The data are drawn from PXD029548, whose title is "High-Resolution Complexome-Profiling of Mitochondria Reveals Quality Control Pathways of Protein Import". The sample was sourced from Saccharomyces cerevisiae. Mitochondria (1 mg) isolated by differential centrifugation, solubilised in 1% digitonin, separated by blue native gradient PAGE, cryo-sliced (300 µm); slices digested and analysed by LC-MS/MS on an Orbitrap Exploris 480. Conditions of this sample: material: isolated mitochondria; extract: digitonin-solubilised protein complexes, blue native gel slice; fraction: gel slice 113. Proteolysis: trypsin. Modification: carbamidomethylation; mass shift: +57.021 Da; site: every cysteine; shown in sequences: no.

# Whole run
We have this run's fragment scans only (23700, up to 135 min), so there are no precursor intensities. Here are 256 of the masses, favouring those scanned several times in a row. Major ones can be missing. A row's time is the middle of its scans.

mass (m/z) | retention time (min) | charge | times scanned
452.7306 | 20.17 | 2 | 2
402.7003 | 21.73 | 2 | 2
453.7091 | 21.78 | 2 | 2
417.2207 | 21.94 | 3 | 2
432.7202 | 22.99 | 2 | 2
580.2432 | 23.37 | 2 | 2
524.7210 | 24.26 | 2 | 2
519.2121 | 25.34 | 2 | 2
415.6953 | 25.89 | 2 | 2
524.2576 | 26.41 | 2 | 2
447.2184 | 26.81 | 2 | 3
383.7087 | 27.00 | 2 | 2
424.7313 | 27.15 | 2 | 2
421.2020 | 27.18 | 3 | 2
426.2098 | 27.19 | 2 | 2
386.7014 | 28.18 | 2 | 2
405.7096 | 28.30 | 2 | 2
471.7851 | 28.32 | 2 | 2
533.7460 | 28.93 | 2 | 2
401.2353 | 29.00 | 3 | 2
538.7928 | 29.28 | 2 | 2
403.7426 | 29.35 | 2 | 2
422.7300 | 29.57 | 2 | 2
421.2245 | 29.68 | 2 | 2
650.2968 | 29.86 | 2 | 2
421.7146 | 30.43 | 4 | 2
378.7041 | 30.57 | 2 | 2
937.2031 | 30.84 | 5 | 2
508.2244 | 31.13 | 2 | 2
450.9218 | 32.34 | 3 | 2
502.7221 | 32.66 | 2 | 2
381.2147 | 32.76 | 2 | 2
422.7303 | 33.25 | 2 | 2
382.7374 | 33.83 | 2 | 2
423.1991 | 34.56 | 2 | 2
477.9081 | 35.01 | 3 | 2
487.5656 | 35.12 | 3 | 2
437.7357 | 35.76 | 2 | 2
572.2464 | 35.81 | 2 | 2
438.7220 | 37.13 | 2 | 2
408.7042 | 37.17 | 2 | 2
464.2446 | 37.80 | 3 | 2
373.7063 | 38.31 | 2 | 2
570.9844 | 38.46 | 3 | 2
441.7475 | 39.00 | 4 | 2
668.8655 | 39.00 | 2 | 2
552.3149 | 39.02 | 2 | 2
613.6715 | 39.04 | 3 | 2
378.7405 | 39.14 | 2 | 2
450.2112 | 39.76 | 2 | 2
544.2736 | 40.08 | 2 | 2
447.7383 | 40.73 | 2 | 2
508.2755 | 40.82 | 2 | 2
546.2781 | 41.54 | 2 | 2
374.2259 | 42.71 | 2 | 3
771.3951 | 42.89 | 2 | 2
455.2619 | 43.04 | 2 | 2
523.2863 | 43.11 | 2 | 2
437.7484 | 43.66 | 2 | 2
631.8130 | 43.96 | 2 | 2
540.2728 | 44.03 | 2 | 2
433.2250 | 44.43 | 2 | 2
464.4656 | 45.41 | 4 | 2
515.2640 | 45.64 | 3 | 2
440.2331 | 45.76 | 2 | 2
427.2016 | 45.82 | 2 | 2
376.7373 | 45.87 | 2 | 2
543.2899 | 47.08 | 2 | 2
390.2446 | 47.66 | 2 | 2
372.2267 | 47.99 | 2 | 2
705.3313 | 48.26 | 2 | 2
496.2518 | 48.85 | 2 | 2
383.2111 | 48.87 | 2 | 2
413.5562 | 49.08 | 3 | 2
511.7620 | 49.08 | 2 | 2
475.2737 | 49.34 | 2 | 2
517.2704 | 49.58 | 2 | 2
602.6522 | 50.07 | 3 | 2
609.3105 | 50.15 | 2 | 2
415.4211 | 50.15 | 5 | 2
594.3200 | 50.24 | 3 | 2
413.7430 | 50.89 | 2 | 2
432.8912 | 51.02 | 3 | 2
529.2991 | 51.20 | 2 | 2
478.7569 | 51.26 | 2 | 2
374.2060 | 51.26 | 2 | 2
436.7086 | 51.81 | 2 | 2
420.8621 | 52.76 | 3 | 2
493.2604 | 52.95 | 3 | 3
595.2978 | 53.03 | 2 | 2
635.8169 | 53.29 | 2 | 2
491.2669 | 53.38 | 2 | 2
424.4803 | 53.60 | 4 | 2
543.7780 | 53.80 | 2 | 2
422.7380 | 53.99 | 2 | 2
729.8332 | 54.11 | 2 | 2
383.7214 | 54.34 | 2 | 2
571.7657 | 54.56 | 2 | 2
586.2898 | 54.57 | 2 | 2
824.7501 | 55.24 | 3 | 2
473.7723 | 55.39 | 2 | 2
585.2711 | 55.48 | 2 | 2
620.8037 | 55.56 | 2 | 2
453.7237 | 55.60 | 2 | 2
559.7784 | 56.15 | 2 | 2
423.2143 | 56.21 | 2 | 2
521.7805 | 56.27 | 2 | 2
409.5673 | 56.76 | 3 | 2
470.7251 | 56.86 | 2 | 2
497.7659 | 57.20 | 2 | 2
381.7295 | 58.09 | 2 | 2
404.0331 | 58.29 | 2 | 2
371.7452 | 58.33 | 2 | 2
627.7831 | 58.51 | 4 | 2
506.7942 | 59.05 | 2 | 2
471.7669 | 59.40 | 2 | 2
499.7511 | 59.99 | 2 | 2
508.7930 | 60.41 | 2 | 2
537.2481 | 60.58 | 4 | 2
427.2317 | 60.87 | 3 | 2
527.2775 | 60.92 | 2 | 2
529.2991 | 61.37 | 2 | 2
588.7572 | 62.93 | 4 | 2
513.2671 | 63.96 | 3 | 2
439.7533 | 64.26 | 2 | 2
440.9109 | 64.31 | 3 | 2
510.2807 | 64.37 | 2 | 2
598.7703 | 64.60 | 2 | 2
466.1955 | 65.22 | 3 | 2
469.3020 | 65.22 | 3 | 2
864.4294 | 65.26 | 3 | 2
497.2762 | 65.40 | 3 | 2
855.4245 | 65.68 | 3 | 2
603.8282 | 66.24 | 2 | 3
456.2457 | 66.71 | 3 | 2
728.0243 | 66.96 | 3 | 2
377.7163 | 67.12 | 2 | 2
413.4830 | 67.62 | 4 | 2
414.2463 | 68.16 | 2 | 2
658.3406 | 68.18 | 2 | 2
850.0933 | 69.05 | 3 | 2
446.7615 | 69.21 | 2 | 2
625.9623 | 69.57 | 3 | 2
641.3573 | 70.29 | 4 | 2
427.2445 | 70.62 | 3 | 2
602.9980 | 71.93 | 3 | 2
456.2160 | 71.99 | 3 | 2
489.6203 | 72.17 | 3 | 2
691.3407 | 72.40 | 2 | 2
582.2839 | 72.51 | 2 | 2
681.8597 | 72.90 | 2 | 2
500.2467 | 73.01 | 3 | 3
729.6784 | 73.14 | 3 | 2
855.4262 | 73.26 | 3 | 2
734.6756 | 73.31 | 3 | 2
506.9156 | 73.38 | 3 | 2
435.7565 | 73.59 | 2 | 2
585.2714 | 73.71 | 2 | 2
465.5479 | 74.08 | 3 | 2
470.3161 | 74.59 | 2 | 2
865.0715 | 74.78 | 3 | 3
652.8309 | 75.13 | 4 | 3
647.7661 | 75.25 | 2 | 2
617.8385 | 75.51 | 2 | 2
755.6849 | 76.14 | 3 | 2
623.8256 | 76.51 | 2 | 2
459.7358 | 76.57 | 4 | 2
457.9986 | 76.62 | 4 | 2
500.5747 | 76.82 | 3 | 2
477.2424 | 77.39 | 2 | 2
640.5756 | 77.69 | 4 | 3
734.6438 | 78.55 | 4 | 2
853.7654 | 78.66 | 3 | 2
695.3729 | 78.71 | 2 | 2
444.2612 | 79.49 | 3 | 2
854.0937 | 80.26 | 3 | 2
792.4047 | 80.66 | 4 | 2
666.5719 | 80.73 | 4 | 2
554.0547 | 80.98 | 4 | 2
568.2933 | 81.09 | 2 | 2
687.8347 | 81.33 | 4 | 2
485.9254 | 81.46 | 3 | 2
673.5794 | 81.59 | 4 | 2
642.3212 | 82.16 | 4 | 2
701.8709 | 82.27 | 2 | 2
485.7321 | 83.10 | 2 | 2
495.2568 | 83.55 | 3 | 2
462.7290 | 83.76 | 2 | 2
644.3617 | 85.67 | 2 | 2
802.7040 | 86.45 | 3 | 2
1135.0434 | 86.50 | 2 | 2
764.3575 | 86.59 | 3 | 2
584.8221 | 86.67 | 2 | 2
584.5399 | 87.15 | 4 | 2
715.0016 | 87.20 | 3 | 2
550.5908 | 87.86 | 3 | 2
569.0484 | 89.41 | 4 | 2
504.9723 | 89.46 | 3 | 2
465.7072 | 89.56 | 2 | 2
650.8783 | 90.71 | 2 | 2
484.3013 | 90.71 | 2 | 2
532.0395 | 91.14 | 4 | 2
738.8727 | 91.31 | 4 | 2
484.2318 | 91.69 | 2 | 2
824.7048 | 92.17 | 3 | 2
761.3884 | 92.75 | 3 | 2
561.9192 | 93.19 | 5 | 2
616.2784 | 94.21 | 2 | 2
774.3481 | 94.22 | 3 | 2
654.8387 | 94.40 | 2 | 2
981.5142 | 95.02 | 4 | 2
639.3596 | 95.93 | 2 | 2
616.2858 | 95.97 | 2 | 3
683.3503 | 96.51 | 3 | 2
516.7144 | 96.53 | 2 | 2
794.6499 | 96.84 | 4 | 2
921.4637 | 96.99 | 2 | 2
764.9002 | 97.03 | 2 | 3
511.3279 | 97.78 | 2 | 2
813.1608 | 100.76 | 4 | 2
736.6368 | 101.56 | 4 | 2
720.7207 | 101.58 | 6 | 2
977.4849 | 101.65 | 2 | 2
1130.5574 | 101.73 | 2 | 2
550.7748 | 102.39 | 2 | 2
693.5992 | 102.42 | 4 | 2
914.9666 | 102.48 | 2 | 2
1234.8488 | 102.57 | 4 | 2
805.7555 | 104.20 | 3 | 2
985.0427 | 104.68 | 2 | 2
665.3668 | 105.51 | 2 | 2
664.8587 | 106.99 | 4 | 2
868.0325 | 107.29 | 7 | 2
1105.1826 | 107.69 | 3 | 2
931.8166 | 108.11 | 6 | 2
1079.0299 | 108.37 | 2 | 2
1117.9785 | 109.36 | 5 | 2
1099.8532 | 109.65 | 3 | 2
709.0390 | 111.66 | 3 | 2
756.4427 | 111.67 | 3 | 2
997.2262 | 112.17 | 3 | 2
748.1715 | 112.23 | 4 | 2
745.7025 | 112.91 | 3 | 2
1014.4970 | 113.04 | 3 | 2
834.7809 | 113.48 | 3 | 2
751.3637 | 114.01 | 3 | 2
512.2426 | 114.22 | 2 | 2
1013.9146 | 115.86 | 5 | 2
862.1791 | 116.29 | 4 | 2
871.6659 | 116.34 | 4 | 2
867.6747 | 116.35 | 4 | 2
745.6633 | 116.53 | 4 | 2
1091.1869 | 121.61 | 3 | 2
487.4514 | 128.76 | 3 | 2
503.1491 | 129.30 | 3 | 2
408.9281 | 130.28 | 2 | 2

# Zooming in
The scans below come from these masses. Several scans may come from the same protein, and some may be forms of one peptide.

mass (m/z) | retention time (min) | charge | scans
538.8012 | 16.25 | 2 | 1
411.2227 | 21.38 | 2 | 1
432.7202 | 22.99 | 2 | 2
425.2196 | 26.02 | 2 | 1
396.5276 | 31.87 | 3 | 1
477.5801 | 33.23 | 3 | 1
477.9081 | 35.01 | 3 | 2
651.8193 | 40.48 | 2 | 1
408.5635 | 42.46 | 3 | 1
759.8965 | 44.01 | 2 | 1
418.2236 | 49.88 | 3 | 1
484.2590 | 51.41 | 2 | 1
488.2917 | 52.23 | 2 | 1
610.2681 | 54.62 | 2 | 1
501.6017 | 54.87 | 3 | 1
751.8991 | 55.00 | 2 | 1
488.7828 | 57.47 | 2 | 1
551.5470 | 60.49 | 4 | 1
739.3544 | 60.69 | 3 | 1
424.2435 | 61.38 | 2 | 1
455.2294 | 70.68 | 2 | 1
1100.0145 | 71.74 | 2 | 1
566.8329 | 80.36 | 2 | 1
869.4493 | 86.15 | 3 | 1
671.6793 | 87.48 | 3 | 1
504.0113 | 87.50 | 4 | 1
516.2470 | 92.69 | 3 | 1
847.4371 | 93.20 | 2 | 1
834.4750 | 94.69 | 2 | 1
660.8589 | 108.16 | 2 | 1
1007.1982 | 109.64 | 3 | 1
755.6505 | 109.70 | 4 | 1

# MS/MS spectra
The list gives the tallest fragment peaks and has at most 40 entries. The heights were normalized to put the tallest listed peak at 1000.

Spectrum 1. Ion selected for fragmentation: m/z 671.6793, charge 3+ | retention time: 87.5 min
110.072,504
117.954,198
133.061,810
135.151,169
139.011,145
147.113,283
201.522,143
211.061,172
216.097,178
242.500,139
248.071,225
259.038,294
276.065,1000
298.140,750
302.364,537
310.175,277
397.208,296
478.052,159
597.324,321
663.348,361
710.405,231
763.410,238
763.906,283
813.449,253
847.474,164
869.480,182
Peak identities: 147.113 -> y1, 310.175 -> y2, 397.208 -> y3, 597.324 -> y5, 710.405 -> y6, 847.474 -> y7, 663.348 -> y11 2+, 763.410 -> y13 2+, 869.480 -> y15 2+, 276.065 -> b2, 248.071 -> a2, 110.072 -> imm(H), 763.906 -> y13 2+ 13C
Shortlist:
1) DCLVSIHNLNHLSLSYK, 0.99

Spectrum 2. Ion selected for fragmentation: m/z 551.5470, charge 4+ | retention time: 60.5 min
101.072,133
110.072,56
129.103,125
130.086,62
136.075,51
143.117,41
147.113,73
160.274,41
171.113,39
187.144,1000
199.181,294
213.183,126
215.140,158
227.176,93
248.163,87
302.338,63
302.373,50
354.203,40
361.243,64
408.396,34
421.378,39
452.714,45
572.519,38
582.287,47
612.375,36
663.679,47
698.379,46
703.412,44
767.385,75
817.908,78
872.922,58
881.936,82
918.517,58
Peak identities: 147.113 -> y1, 248.163 -> y2, 361.243 -> y3, 703.412 -> y6, 918.517 -> y8, 767.385 -> y13 2+, 817.908 -> y14 2+, 881.936 -> y15 2+, 663.679 -> y17 3+, 215.140 -> b2, 129.103 -> y1-H2O, 130.086 -> y1-NH3, 872.922 -> y15-H2O 2+, 187.144 -> a2, 199.181 -> internal-IL-CO, 227.176 -> internal-IL, 101.072 -> imm(Q), 110.072 -> imm(H)
Shortlist:
1) TILIQTHEM[Oxidation]TTSKDNILTK, 0.99

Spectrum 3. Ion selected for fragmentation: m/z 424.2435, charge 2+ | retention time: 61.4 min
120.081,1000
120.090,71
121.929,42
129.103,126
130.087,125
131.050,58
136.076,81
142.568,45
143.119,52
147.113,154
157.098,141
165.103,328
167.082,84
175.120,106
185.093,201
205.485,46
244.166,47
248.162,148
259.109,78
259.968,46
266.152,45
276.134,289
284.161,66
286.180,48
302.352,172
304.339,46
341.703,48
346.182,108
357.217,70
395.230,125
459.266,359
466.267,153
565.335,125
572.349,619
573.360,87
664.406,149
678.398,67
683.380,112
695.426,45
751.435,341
Peak identities: 175.120 -> y1, 346.182 -> y3, 459.266 -> y4, 572.349 -> y5, 276.134 -> b2, 683.380 -> y6-NH3, 259.109 -> b2-NH3, 120.081 -> imm(F)
Shortlist:
1) FQILNGR, 0.95

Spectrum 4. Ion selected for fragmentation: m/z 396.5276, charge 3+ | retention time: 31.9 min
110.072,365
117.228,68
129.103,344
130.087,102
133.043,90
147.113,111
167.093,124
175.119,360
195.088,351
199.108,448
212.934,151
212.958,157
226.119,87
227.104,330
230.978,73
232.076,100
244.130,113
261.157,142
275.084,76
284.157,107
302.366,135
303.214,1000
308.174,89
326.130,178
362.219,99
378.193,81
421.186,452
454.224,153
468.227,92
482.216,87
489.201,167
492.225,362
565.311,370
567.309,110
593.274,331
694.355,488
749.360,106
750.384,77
Peak identities: 147.113 -> y1, 261.157 -> y2, 421.186 -> y3, 492.225 -> y4, 593.274 -> y5, 749.360 -> y7, 308.174 -> b3, 129.103 -> y1-H2O, 130.087 -> y1-NH3, 244.130 -> y2-NH3, 326.130 -> internal-GHM, 110.072 -> imm(H), 133.043 -> imm(C(cam))
Shortlist:
1) IGHMGVTACNK, 0.99

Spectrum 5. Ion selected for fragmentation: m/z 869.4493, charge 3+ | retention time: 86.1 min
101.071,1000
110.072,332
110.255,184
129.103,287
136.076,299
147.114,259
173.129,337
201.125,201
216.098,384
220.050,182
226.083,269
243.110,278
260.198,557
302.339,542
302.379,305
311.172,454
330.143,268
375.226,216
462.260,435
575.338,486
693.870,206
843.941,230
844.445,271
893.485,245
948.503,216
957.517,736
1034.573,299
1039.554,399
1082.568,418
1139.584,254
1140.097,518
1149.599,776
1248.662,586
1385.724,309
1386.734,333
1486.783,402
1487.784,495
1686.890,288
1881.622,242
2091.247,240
Peak identities: 147.114 -> y1, 260.198 -> y2, 375.226 -> y3, 462.260 -> y4, 575.338 -> y5, 1034.573 -> y10, 1149.599 -> y11, 1248.662 -> y12, 1385.724 -> y13, 1486.783 -> y14, 1686.890 -> y16, 843.941 -> y16 2+, 893.485 -> y17 2+, 957.517 -> y19 2+, 1082.568 -> y21 2+, 1139.584 -> y22 2+, 201.125 -> b2, 129.103 -> y1-H2O, 948.503 -> y19-H2O 2+, 311.172 -> b3-H2O, 173.129 -> a2, 216.098 -> internal-SQ, 243.110 -> internal-QN, 330.143 -> internal-SQN, 101.071 -> imm(Q), 110.072 -> imm(H), 136.076 -> imm(Y), 844.445 -> y16 2+ 13C, 1386.734 -> y13 13C, 1487.784 -> y14 13C
Shortlist:
1) LSQNSYGAVTVTHVDTSTAVLSDLK, 0.99

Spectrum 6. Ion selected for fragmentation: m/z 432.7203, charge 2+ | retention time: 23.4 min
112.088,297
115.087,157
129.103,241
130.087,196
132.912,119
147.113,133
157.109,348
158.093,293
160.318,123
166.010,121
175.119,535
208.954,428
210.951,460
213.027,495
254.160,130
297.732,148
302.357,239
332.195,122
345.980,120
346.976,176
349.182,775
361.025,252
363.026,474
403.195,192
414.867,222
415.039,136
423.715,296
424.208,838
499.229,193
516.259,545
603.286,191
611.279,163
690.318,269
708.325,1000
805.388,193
Peak identities: 175.119 -> y1, 349.182 -> y3, 611.279 -> y5, 708.325 -> y6, 254.160 -> b2, 516.259 -> b4, 603.286 -> b5, 690.318 -> b6, 157.109 -> y1-H2O, 158.093 -> y1-NH3, 499.229 -> b4-NH3, 423.715 -> parent-H2O 2+, 424.208 -> parent-NH3 2+, 112.088 -> imm(R-NH3)
Shortlist:
1) RPFDSSR, 0.99

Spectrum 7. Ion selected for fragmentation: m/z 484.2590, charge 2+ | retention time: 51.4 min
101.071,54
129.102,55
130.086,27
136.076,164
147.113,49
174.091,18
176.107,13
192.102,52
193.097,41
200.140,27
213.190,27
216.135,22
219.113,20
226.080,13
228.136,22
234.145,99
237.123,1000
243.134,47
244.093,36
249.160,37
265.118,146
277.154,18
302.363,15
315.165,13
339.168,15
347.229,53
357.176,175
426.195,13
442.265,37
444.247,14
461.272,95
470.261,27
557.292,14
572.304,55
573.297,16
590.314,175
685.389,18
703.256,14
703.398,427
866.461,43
Peak identities: 147.113 -> y1, 234.145 -> y2, 347.229 -> y3, 461.272 -> y4, 590.314 -> y5, 703.398 -> y6, 866.461 -> y7, 265.118 -> b2, 129.102 -> y1-H2O, 130.086 -> y1-NH3, 216.135 -> y2-H2O, 444.247 -> y4-NH3, 572.304 -> y5-H2O, 685.389 -> y6-H2O, 237.123 -> a2, 200.140 -> internal-NL-CO, 226.080 -> internal-EN-H2O, 228.136 -> internal-NL, 243.134 -> internal-IE, 244.093 -> internal-EN, 249.160 -> internal-YI-CO, 277.154 -> internal-YI, 315.165 -> internal-NLS, 339.168 -> internal-IEN-H2O, 357.176 -> internal-IEN, 470.261 -> internal-IENL, 136.076 -> imm(Y)
Shortlist:
1) TYIENLSK, 0.99

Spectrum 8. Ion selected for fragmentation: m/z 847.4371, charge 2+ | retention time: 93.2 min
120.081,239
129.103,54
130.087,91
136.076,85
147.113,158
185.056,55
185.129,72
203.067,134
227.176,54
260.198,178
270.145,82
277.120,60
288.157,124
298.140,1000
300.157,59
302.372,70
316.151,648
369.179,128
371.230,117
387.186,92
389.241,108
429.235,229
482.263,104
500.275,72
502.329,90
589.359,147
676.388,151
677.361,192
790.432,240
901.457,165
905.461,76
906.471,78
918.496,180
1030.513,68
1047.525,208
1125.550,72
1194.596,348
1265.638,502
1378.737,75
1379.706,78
Peak identities: 147.113 -> y1, 260.198 -> y2, 389.241 -> y3, 502.329 -> y4, 589.359 -> y5, 676.388 -> y6, 790.432 -> y7, 918.496 -> y8, 1047.525 -> y9, 1194.596 -> y10, 1265.638 -> y11, 1378.737 -> y12, 203.067 -> b2, 316.151 -> b3, 429.235 -> b4, 500.275 -> b5, 129.103 -> y1-H2O, 130.087 -> y1-NH3, 371.230 -> y3-H2O, 901.457 -> y8-NH3, 1030.513 -> y9-NH3, 185.056 -> b2-H2O, 298.140 -> b3-H2O, 482.263 -> b5-H2O, 288.157 -> a3, 185.129 -> internal-IA, 227.176 -> internal-II, 277.120 -> internal-FE, 120.081 -> imm(F)
Shortlist:
1) DSIIAFEQNSSLEIK, 0.99

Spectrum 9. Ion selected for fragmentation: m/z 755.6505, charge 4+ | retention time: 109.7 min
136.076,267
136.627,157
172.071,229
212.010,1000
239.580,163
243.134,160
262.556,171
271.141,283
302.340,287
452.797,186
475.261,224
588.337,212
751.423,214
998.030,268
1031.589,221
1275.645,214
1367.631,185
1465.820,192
Peak identities: 475.261 -> y4, 588.337 -> y5, 1031.589 -> y9, 1275.645 -> y11, 751.423 -> y13 2+, 172.071 -> b2, 271.141 -> b3, 243.134 -> internal-IE, 136.076 -> imm(Y)
Shortlist:
1) GNVLVCGGGLVYSIELIDESDKILVNSR, 0.90

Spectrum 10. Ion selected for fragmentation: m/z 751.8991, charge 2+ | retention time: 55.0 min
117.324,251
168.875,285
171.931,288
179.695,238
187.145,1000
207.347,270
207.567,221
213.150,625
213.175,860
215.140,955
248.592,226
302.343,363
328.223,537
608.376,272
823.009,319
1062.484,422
Peak identities: 1062.484 -> y9, 215.140 -> b2, 328.223 -> b3, 187.145 -> a2
Shortlist:
1) TILIQTHEMTTSK, 0.90

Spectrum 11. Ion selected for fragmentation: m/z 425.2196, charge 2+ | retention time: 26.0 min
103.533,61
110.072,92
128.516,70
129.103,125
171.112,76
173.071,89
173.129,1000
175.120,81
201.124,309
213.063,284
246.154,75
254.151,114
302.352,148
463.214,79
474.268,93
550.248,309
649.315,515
Peak identities: 463.214 -> y4, 550.248 -> y5, 649.315 -> y6, 201.124 -> b2, 129.103 -> y1-H2O, 173.129 -> a2
Shortlist:
1) SLVSNS[Formyl]SK, 0.20
2) SLVSNSS[Formyl]K, 0.20
3) other, 0.60

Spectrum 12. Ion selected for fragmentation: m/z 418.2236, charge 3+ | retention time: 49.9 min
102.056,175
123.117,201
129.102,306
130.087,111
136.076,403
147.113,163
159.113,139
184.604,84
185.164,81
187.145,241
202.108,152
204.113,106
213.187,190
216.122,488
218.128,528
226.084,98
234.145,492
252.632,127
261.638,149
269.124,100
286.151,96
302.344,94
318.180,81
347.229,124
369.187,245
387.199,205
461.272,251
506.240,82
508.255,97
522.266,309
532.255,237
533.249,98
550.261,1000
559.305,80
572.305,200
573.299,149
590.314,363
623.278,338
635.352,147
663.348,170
Relative to scan 7, this peptide measures about 285.15 Da heavier. The peaks in common include that scan's y1, y2, y3, y4 and y5. Moved by the same mass: scan 7's b2 to 550.261 (b4 here).
Peak identities: 147.113 -> y1, 234.145 -> y2, 347.229 -> y3, 461.272 -> y4, 590.314 -> y5, 286.151 -> b2, 387.199 -> b3, 550.261 -> b4, 663.348 -> b5, 129.102 -> y1-H2O, 130.087 -> y1-NH3, 572.305 -> y5-H2O, 269.124 -> b2-NH3, 369.187 -> b3-H2O, 532.255 -> b4-H2O, 102.056 -> a1, 522.266 -> a4, 635.352 -> a5, 136.076 -> imm(Y)
Shortlist:
1) ERTYIENLSK, 0.99

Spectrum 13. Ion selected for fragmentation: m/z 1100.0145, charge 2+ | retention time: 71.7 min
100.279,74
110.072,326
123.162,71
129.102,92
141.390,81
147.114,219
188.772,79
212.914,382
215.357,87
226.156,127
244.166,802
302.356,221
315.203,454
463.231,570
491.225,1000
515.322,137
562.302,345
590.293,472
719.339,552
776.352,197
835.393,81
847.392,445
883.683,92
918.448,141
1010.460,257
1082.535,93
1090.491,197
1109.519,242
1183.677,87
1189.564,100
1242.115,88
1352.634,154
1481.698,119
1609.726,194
Peak identities: 147.114 -> y1, 244.166 -> y2, 315.203 -> y3, 515.322 -> y5, 918.448 -> y9, 1090.491 -> y11, 1189.564 -> y12, 1352.634 -> y13, 1609.726 -> y16, 491.225 -> b4, 590.293 -> b5, 719.339 -> b6, 776.352 -> b7, 847.392 -> b8, 1010.460 -> b9, 1109.519 -> b10, 129.102 -> y1-H2O, 226.156 -> y2-H2O, 463.231 -> a4, 562.302 -> a5, 110.072 -> imm(H)
Shortlist:
1) [Gln->pyro-Glu]-QELHVEGAYVGDSSNDTVAPK, 0.99

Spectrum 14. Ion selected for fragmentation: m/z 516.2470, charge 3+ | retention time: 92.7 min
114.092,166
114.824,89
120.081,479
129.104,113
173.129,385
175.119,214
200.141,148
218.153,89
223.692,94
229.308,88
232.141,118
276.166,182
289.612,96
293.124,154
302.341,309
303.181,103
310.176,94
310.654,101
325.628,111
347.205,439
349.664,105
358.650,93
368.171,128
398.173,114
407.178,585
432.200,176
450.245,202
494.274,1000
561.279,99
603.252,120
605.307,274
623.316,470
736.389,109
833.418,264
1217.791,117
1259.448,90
Peak identities: no ion series assigned
Shortlist: unidentified

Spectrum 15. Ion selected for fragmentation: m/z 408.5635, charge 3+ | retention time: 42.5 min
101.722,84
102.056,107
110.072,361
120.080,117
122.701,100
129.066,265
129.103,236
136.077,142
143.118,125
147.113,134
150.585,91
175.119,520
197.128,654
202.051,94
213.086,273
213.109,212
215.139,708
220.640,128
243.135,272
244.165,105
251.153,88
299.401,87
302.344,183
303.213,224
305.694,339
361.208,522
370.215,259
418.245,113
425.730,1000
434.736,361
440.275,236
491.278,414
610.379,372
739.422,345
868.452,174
Peak identities: 175.119 -> y1, 303.213 -> y2, 440.275 -> y3, 220.640 -> y3 2+, 610.379 -> y5, 305.694 -> y5 2+, 739.422 -> y6, 370.215 -> y6 2+, 434.736 -> y7 2+, 491.278 -> y8 2+, 243.135 -> b2, 361.208 -> y6-H2O 2+, 425.730 -> y7-H2O 2+, 102.056 -> a1, 215.139 -> a2, 110.072 -> imm(H)
Shortlist:
1) EILEEGLHKR, 0.99

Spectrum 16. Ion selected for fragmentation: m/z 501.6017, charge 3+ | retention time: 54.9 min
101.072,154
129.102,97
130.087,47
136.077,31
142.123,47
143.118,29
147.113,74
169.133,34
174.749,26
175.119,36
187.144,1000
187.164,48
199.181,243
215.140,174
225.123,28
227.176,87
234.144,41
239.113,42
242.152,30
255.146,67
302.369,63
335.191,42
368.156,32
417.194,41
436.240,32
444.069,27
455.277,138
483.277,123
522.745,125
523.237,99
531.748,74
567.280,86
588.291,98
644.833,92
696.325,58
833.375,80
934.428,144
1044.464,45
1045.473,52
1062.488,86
Relative to scan 2, the neutral mass is about 700.38 Da lighter. Recurring here: scan 2's b2 and y1. Moved by the same mass, divided by the ion's charge: scan 2's y13 2+ to 417.194 (y7 2+ here), y15 2+ to 531.748 (y9 2+ here).
Peak identities: 147.113 -> y1, 234.144 -> y2, 335.191 -> y3, 436.240 -> y4, 567.280 -> y5, 696.325 -> y6, 833.375 -> y7, 417.194 -> y7 2+, 934.428 -> y8, 1062.488 -> y9, 531.748 -> y9 2+, 588.291 -> y10 2+, 644.833 -> y11 2+, 215.140 -> b2, 129.102 -> y1-H2O, 130.087 -> y1-NH3, 1044.464 -> y9-H2O, 1045.473 -> y9-NH3, 522.745 -> y9-H2O 2+, 523.237 -> y9-NH3 2+, 187.144 -> a2, 199.181 -> internal-IL-CO, 227.176 -> internal-IL, 239.113 -> internal-TH, 242.152 -> internal-IQ, 368.156 -> internal-THE, 101.072 -> imm(Q)
Shortlist:
1) TILIQTHEMTTSK, 0.99

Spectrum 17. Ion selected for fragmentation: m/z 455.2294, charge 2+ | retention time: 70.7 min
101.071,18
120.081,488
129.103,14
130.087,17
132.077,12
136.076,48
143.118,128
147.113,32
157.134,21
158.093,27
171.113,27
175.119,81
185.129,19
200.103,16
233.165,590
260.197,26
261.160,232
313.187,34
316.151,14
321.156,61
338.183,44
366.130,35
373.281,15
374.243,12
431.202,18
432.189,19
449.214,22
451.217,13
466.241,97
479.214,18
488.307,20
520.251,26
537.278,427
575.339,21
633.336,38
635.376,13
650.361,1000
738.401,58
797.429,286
Peak identities: 147.113 -> y1, 260.197 -> y2, 373.281 -> y3, 488.307 -> y4, 635.376 -> y5, 129.103 -> y1-H2O, 130.087 -> y1-NH3, 120.081 -> imm(F)
Shortlist:
1) NCFDLIK, 0.90

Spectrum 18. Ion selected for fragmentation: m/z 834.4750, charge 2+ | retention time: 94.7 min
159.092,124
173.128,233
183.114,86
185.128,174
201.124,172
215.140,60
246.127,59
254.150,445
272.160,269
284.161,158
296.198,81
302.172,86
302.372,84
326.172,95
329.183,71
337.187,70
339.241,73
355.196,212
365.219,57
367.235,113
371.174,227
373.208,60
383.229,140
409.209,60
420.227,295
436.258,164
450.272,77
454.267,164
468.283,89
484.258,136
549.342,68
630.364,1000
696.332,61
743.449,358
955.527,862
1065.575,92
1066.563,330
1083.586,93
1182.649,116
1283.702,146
Peak identities: 420.227 -> y3, 630.364 -> y5, 743.449 -> y6, 955.527 -> y8, 1083.586 -> y9, 1182.649 -> y10, 1283.702 -> y11, 185.128 -> b2, 272.160 -> b3, 1065.575 -> y9-H2O, 1066.563 -> y9-NH3, 254.150 -> b3-H2O, 367.235 -> b4-H2O, 468.283 -> b5-H2O, 173.128 -> internal-SI-CO, 183.114 -> internal-SI-H2O, 201.124 -> internal-SI, 215.140 -> internal-IT, 284.161 -> internal-SIT-H2O, 302.172 -> internal-SIT, 326.172 -> internal-PDI, 329.183 -> internal-TVQ, 371.174 -> internal-PIC, 373.208 -> internal-ASIT, 484.258 -> internal-IPIC
Shortlist:
1) IASITVQPDIPICIK, 0.99

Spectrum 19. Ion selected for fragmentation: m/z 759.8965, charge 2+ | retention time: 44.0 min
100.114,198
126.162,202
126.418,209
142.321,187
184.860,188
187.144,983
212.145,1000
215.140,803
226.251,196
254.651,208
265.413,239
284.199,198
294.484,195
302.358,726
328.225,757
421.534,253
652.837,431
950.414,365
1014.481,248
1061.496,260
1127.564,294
Against scan 16, this peptide measures about 16.00 Da heavier. The peaks in common include that scan's b2. Moved by the same mass, divided by the ion's charge: scan 16's y8 to 950.414, y11 2+ to 652.837.
Peak identities: 950.414 -> y8, 652.837 -> y11 2+, 215.140 -> b2, 328.225 -> b3, 1014.481 -> y9-CH4SO, 1127.564 -> y10-CH4SO, 187.144 -> a2
Shortlist:
1) TILIQTHEM[Oxidation]TTSK, 0.90

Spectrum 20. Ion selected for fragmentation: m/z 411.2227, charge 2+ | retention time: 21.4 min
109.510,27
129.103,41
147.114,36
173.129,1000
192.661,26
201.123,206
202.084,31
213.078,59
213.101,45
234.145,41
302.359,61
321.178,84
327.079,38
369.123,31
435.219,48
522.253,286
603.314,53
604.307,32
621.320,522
Peak identities: 147.114 -> y1, 234.145 -> y2, 321.178 -> y3, 435.219 -> y4, 522.253 -> y5, 621.320 -> y6, 201.123 -> b2, 129.103 -> y1-H2O, 603.314 -> y6-H2O, 173.129 -> a2, 202.084 -> internal-SN
Shortlist:
1) SLVSNSSK, 0.99

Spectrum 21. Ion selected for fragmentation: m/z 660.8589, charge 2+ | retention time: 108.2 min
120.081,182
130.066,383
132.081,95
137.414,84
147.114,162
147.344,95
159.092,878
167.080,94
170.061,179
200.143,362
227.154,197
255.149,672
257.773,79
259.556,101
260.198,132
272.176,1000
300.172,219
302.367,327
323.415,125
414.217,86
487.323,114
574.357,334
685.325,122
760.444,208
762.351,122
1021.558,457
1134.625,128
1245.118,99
Peak identities: 147.114 -> y1, 260.198 -> y2, 487.323 -> y4, 574.357 -> y5, 760.444 -> y6, 1021.558 -> y8, 1134.625 -> y9, 300.172 -> b2, 414.217 -> b3, 272.176 -> a2, 120.081 -> imm(F), 159.092 -> imm(W)
Shortlist:
1) WLNFWSNLIK, 0.99

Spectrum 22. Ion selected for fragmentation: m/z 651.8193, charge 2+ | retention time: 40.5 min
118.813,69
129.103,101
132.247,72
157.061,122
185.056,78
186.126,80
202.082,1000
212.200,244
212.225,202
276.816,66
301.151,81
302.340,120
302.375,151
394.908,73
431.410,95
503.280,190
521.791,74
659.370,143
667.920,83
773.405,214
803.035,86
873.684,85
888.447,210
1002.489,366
Peak identities: 503.280 -> y4, 659.370 -> y6, 773.405 -> y7, 888.447 -> y8, 1002.489 -> y9, 202.082 -> b2, 301.151 -> b3, 129.103 -> y1-H2O, 185.056 -> b2-NH3
Shortlist:
1) SNVNDNGVNLEK, 0.99

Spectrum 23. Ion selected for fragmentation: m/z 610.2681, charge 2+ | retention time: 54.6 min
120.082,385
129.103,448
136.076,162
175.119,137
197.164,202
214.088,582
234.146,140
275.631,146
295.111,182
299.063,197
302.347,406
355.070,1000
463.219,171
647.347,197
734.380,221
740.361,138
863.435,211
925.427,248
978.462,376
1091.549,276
Peak identities: 234.146 -> y2, 463.219 -> y4, 647.347 -> y6, 925.427 -> y8, 295.111 -> b2, 129.103 -> y1-H2O, 120.082 -> imm(F), 136.076 -> imm(Y)
Shortlist:
1) FM[Oxidation]DYALNDSK, 0.75
2) other, 0.25

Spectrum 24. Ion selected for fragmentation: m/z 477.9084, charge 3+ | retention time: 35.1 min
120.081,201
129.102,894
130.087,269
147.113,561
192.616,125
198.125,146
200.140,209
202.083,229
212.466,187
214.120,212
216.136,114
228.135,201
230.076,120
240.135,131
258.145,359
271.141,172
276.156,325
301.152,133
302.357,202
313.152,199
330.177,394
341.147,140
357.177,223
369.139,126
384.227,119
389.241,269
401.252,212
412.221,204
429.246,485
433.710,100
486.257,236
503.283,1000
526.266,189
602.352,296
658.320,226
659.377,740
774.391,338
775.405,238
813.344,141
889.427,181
Peak identities: 147.113 -> y1, 276.156 -> y2, 389.241 -> y3, 503.283 -> y4, 602.352 -> y5, 659.377 -> y6, 889.427 -> y8, 216.136 -> b2, 330.177 -> b3, 429.246 -> b4, 658.320 -> b6, 129.102 -> y1-H2O, 130.087 -> y1-NH3, 258.145 -> y2-H2O, 486.257 -> y4-NH3, 198.125 -> b2-H2O, 313.152 -> b3-NH3, 412.221 -> b4-NH3, 526.266 -> b5-NH3, 813.344 -> b8-NH3, 401.252 -> a4, 200.140 -> internal-NL-CO, 202.083 -> internal-SN, 214.120 -> internal-NV, 228.135 -> internal-NL, 230.076 -> internal-ND, 271.141 -> internal-GVN, 301.152 -> internal-SNV, 357.177 -> internal-NLE, 384.227 -> internal-GVNL
Shortlist:
1) KSNVNDN[Deamidated]GVNLEK, 0.99

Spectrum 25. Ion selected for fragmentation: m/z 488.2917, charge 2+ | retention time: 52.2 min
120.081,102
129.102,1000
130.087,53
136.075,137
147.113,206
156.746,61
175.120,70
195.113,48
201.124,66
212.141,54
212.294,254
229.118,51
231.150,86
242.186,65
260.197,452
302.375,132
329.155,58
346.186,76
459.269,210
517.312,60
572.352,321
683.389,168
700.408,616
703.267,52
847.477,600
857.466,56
Compared with scan 3, this peptide measures about 128.10 Da heavier. Shared peaks include scan 3's y1, y3, y4 and y5.
Peak identities: 175.120 -> y1, 346.186 -> y3, 459.269 -> y4, 572.352 -> y5, 700.408 -> y6, 847.477 -> y7, 517.312 -> b4, 329.155 -> y3-NH3, 683.389 -> y6-NH3, 120.081 -> imm(F)
Shortlist:
1) KFQILNGR, 0.99

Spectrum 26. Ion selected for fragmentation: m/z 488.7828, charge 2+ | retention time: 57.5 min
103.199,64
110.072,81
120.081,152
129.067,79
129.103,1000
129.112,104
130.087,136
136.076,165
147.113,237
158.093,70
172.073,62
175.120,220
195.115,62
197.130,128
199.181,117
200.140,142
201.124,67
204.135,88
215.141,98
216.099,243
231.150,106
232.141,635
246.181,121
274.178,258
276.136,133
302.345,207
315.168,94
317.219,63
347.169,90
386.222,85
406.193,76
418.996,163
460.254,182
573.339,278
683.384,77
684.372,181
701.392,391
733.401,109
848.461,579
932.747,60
Against scan 25, the neutral mass is about 0.98 Da heavier. The peaks in common include that scan's y1. Shifted by that mass: scan 25's y3 to 347.169, y4 to 460.254, y5 to 573.339, y6 to 701.392, y7 to 848.461.
Peak identities: 175.120 -> y1, 232.141 -> y2, 347.169 -> y3, 460.254 -> y4, 573.339 -> y5, 701.392 -> y6, 848.461 -> y7, 158.093 -> y1-NH3, 684.372 -> y6-NH3, 386.222 -> b3-H2O, 120.081 -> imm(F), 129.112 -> imm(R)
Shortlist:
1) KFQILN[Deamidated]GR, 0.99

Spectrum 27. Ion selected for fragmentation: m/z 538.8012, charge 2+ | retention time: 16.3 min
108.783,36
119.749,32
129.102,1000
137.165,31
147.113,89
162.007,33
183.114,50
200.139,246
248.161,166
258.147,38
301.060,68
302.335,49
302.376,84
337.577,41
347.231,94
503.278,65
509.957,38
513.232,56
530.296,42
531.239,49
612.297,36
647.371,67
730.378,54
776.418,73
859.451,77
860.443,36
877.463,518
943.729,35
Peak identities: 147.113 -> y1, 248.161 -> y2, 347.231 -> y3, 647.371 -> y6, 776.418 -> y7, 877.463 -> y8, 503.278 -> y9 2+, 200.139 -> b2, 730.378 -> b7, 129.102 -> y1-H2O, 859.451 -> y8-H2O, 860.443 -> y8-NH3, 183.114 -> b2-NH3, 530.296 -> parent-NH3 2+
Shortlist:
1) AKTESNVVTK, 0.99

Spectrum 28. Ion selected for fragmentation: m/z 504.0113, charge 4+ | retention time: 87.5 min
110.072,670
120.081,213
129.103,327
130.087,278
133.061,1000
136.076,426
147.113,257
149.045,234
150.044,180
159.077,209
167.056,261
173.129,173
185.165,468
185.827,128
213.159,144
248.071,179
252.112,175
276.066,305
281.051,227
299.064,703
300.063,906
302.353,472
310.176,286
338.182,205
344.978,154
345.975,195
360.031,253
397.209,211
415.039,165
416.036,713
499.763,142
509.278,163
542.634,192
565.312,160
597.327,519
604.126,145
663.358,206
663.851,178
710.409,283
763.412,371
The same neutral mass as scan 1, at another charge and at about the same time. Shared peaks include scan 1's b2, y1, y2, y3, y5, y6, y11 2+ and y13 2+.
Peak identities: 147.113 -> y1, 310.176 -> y2, 397.209 -> y3, 597.327 -> y5, 710.409 -> y6, 663.358 -> y11 2+, 763.412 -> y13 2+, 509.278 -> y13 3+, 276.066 -> b2, 129.103 -> y1-H2O, 130.087 -> y1-NH3, 248.071 -> a2, 338.182 -> internal-SIH, 110.072 -> imm(H), 136.076 -> imm(Y)
Shortlist:
1) DCLVSIHNLNHLSLSYK, 0.99

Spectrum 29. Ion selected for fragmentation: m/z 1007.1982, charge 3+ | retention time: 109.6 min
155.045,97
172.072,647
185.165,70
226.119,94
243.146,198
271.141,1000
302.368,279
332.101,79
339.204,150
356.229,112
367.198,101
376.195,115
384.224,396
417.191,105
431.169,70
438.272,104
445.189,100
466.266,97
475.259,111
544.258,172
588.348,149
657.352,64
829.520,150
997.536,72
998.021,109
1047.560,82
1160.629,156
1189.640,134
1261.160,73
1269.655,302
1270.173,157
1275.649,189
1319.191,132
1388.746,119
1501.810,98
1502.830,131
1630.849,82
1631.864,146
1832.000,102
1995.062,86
Same neutral mass as scan 9, at another charge and at about the same time. Shared peaks include that scan's b2, b3, y4, y5 and y11.
Peak identities: 376.195 -> y3, 475.259 -> y4, 588.348 -> y5, 829.520 -> y7, 1160.629 -> y10, 1275.649 -> y11, 1388.746 -> y12, 1501.810 -> y13, 1630.849 -> y14, 997.536 -> y17 2+, 172.072 -> b2, 271.141 -> b3, 384.224 -> b4, 1631.864 -> b16, 155.045 -> b2-NH3, 367.198 -> b4-NH3, 466.266 -> b5-NH3, 243.146 -> a3, 356.229 -> a4, 332.101 -> internal-CGGG
Shortlist:
1) GNVLVCGGGLVYSIELIDESDKILVNSR, 0.90

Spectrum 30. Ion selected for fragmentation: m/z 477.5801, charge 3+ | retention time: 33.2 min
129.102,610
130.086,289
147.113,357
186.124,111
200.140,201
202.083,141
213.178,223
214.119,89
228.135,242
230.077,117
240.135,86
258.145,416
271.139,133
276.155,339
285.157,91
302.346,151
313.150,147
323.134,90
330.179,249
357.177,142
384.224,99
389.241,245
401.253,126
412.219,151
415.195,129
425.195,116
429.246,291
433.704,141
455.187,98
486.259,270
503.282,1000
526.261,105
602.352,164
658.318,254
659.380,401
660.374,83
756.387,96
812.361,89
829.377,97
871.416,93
Against scan 24, the neutral mass is about 0.98 Da lighter. The peaks in common include that scan's b4, b6, y1, y2, y3, y4, y5 and y6.
Peak identities: 147.113 -> y1, 276.155 -> y2, 389.241 -> y3, 503.282 -> y4, 602.352 -> y5, 659.380 -> y6, 330.179 -> b3, 429.246 -> b4, 658.318 -> b6, 829.377 -> b8, 415.195 -> b8 2+, 129.102 -> y1-H2O, 130.086 -> y1-NH3, 258.145 -> y2-H2O, 486.259 -> y4-NH3, 756.387 -> y7-NH3, 871.416 -> y8-NH3, 313.150 -> b3-NH3, 412.219 -> b4-NH3, 526.261 -> b5-NH3, 812.361 -> b8-NH3, 401.253 -> a4, 186.124 -> internal-NV-CO, 200.140 -> internal-NL-CO, 202.083 -> internal-SN, 214.119 -> internal-NV, 228.135 -> internal-NL, 230.077 -> internal-ND, 271.139 -> internal-NGV, 357.177 -> internal-NLE, 384.224 -> internal-GVNL
Shortlist:
1) KSNVNDNGVNLEK, 0.99

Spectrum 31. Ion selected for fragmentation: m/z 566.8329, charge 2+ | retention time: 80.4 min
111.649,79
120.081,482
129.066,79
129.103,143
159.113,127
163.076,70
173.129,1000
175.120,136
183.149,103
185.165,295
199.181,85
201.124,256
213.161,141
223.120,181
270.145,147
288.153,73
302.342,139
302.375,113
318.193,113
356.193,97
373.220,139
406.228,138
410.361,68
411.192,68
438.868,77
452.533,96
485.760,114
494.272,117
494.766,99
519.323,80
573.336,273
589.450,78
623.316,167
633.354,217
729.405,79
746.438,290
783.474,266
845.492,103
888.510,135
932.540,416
Peak identities: 406.228 -> y4, 633.354 -> y6, 746.438 -> y7, 932.540 -> y9, 201.124 -> b2, 288.153 -> b3, 129.103 -> y1-H2O, 729.405 -> y7-NH3, 270.145 -> b3-H2O, 173.129 -> a2
Shortlist:
1) SLSVLNLTGTK, 0.99

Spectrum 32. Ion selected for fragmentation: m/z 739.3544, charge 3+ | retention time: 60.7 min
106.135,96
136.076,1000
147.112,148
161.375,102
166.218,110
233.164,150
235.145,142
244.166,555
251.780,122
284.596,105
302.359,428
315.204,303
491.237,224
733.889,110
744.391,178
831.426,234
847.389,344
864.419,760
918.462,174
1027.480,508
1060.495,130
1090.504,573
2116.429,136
Relative to scan 13, this peptide measures about 17.03 Da heavier. Recurring here: scan 13's y1, y2, y3, y9 and y11. Moved by the same mass: scan 13's b8 to 864.419, b9 to 1027.480.
Peak identities: 147.112 -> y1, 244.166 -> y2, 315.204 -> y3, 744.391 -> y7, 831.426 -> y8, 918.462 -> y9, 1090.504 -> y11, 864.419 -> b8, 1027.480 -> b9, 847.389 -> b8-NH3, 136.076 -> imm(Y)
Shortlist:
1) QELHVEGAYVGDSSNDTVAPK, 0.90

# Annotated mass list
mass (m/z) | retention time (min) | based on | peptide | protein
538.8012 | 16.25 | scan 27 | AKTESNVVTK | AIM24
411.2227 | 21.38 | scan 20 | SLVSNSSK | AIM24
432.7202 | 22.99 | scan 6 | RPFDSSR | AIM24
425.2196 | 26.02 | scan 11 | SLVSNS[Formyl]SK (only a guess) | AIM24, if the peptide is right
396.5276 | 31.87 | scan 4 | IGHMGVTACNK | AGX1
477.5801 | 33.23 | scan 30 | KSNVNDNGVNLEK | AIM24
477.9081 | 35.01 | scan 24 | KSNVNDN[Deamidated]GVNLEK | AIM24
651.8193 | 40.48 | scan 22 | SNVNDNGVNLEK | AIM24
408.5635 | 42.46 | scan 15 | EILEEGLHKR | AGX1
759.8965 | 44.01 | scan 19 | TILIQTHEM[Oxidation]TTSK | AIM24
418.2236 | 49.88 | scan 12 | ERTYIENLSK | AIM24
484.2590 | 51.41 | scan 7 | TYIENLSK | AIM24
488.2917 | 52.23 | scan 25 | KFQILNGR | AIM24
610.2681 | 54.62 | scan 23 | FM[Oxidation]DYALNDSK (uncertain) | AGX1, if the peptide is right
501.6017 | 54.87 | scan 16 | TILIQTHEMTTSK | AIM24
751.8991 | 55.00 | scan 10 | TILIQTHEMTTSK | AIM24
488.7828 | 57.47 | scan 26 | KFQILN[Deamidated]GR | AIM24
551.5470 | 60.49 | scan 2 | TILIQTHEM[Oxidation]TTSKDNILTK | AIM24
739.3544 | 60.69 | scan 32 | QELHVEGAYVGDSSNDTVAPK | AIM24
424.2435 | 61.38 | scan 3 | FQILNGR | AIM24
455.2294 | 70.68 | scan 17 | NCFDLIK | AGX1 (or a close relative)
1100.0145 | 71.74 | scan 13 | [Gln->pyro-Glu]-QELHVEGAYVGDSSNDTVAPK | AIM24
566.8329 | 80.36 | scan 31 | SLSVLNLTGTK | AIM24
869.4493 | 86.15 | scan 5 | LSQNSYGAVTVTHVDTSTAVLSDLK | AGX1
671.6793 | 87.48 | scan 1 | DCLVSIHNLNHLSLSYK | AIM24
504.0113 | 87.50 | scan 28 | DCLVSIHNLNHLSLSYK | AIM24
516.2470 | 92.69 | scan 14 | no label | -
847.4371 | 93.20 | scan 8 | DSIIAFEQNSSLEIK | AIM24
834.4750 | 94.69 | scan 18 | IASITVQPDIPICIK | AIM24
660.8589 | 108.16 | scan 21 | WLNFWSNLIK | AIM24
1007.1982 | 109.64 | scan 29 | GNVLVCGGGLVYSIELIDESDKILVNSR | AIM24
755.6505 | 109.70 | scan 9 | GNVLVCGGGLVYSIELIDESDKILVNSR | AIM24

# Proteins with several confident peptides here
- Scans 1, 2, 3, 6, 7, 8, 9, 10, 12, 13, 16, 18, 19, 20, 21, 22, 24, 25, 26, 27, 28, 29, 30, 31 and 32: 18 peptides of Altered inheritance of mitochondria protein 24, mitochondrial (AIM24, P47127). These scans cover residues 23-42, 58-72, 74-100, 131-148, 156-170, 179-186, 192-227, 247-267, 316-334 and 343-355 of its 394 residues. Scan 11 may belong here too.
- Scans 4, 5, 15 and 17: 4 peptides of Alanine--glyoxylate aminotransferase 1 (AGX1, P43567). These scans cover residues 133-157, 273-282, 355-365 and 372-378 of its 385 residues. 1 of the peptides could also come from a close relative. Scan 23 may belong here too.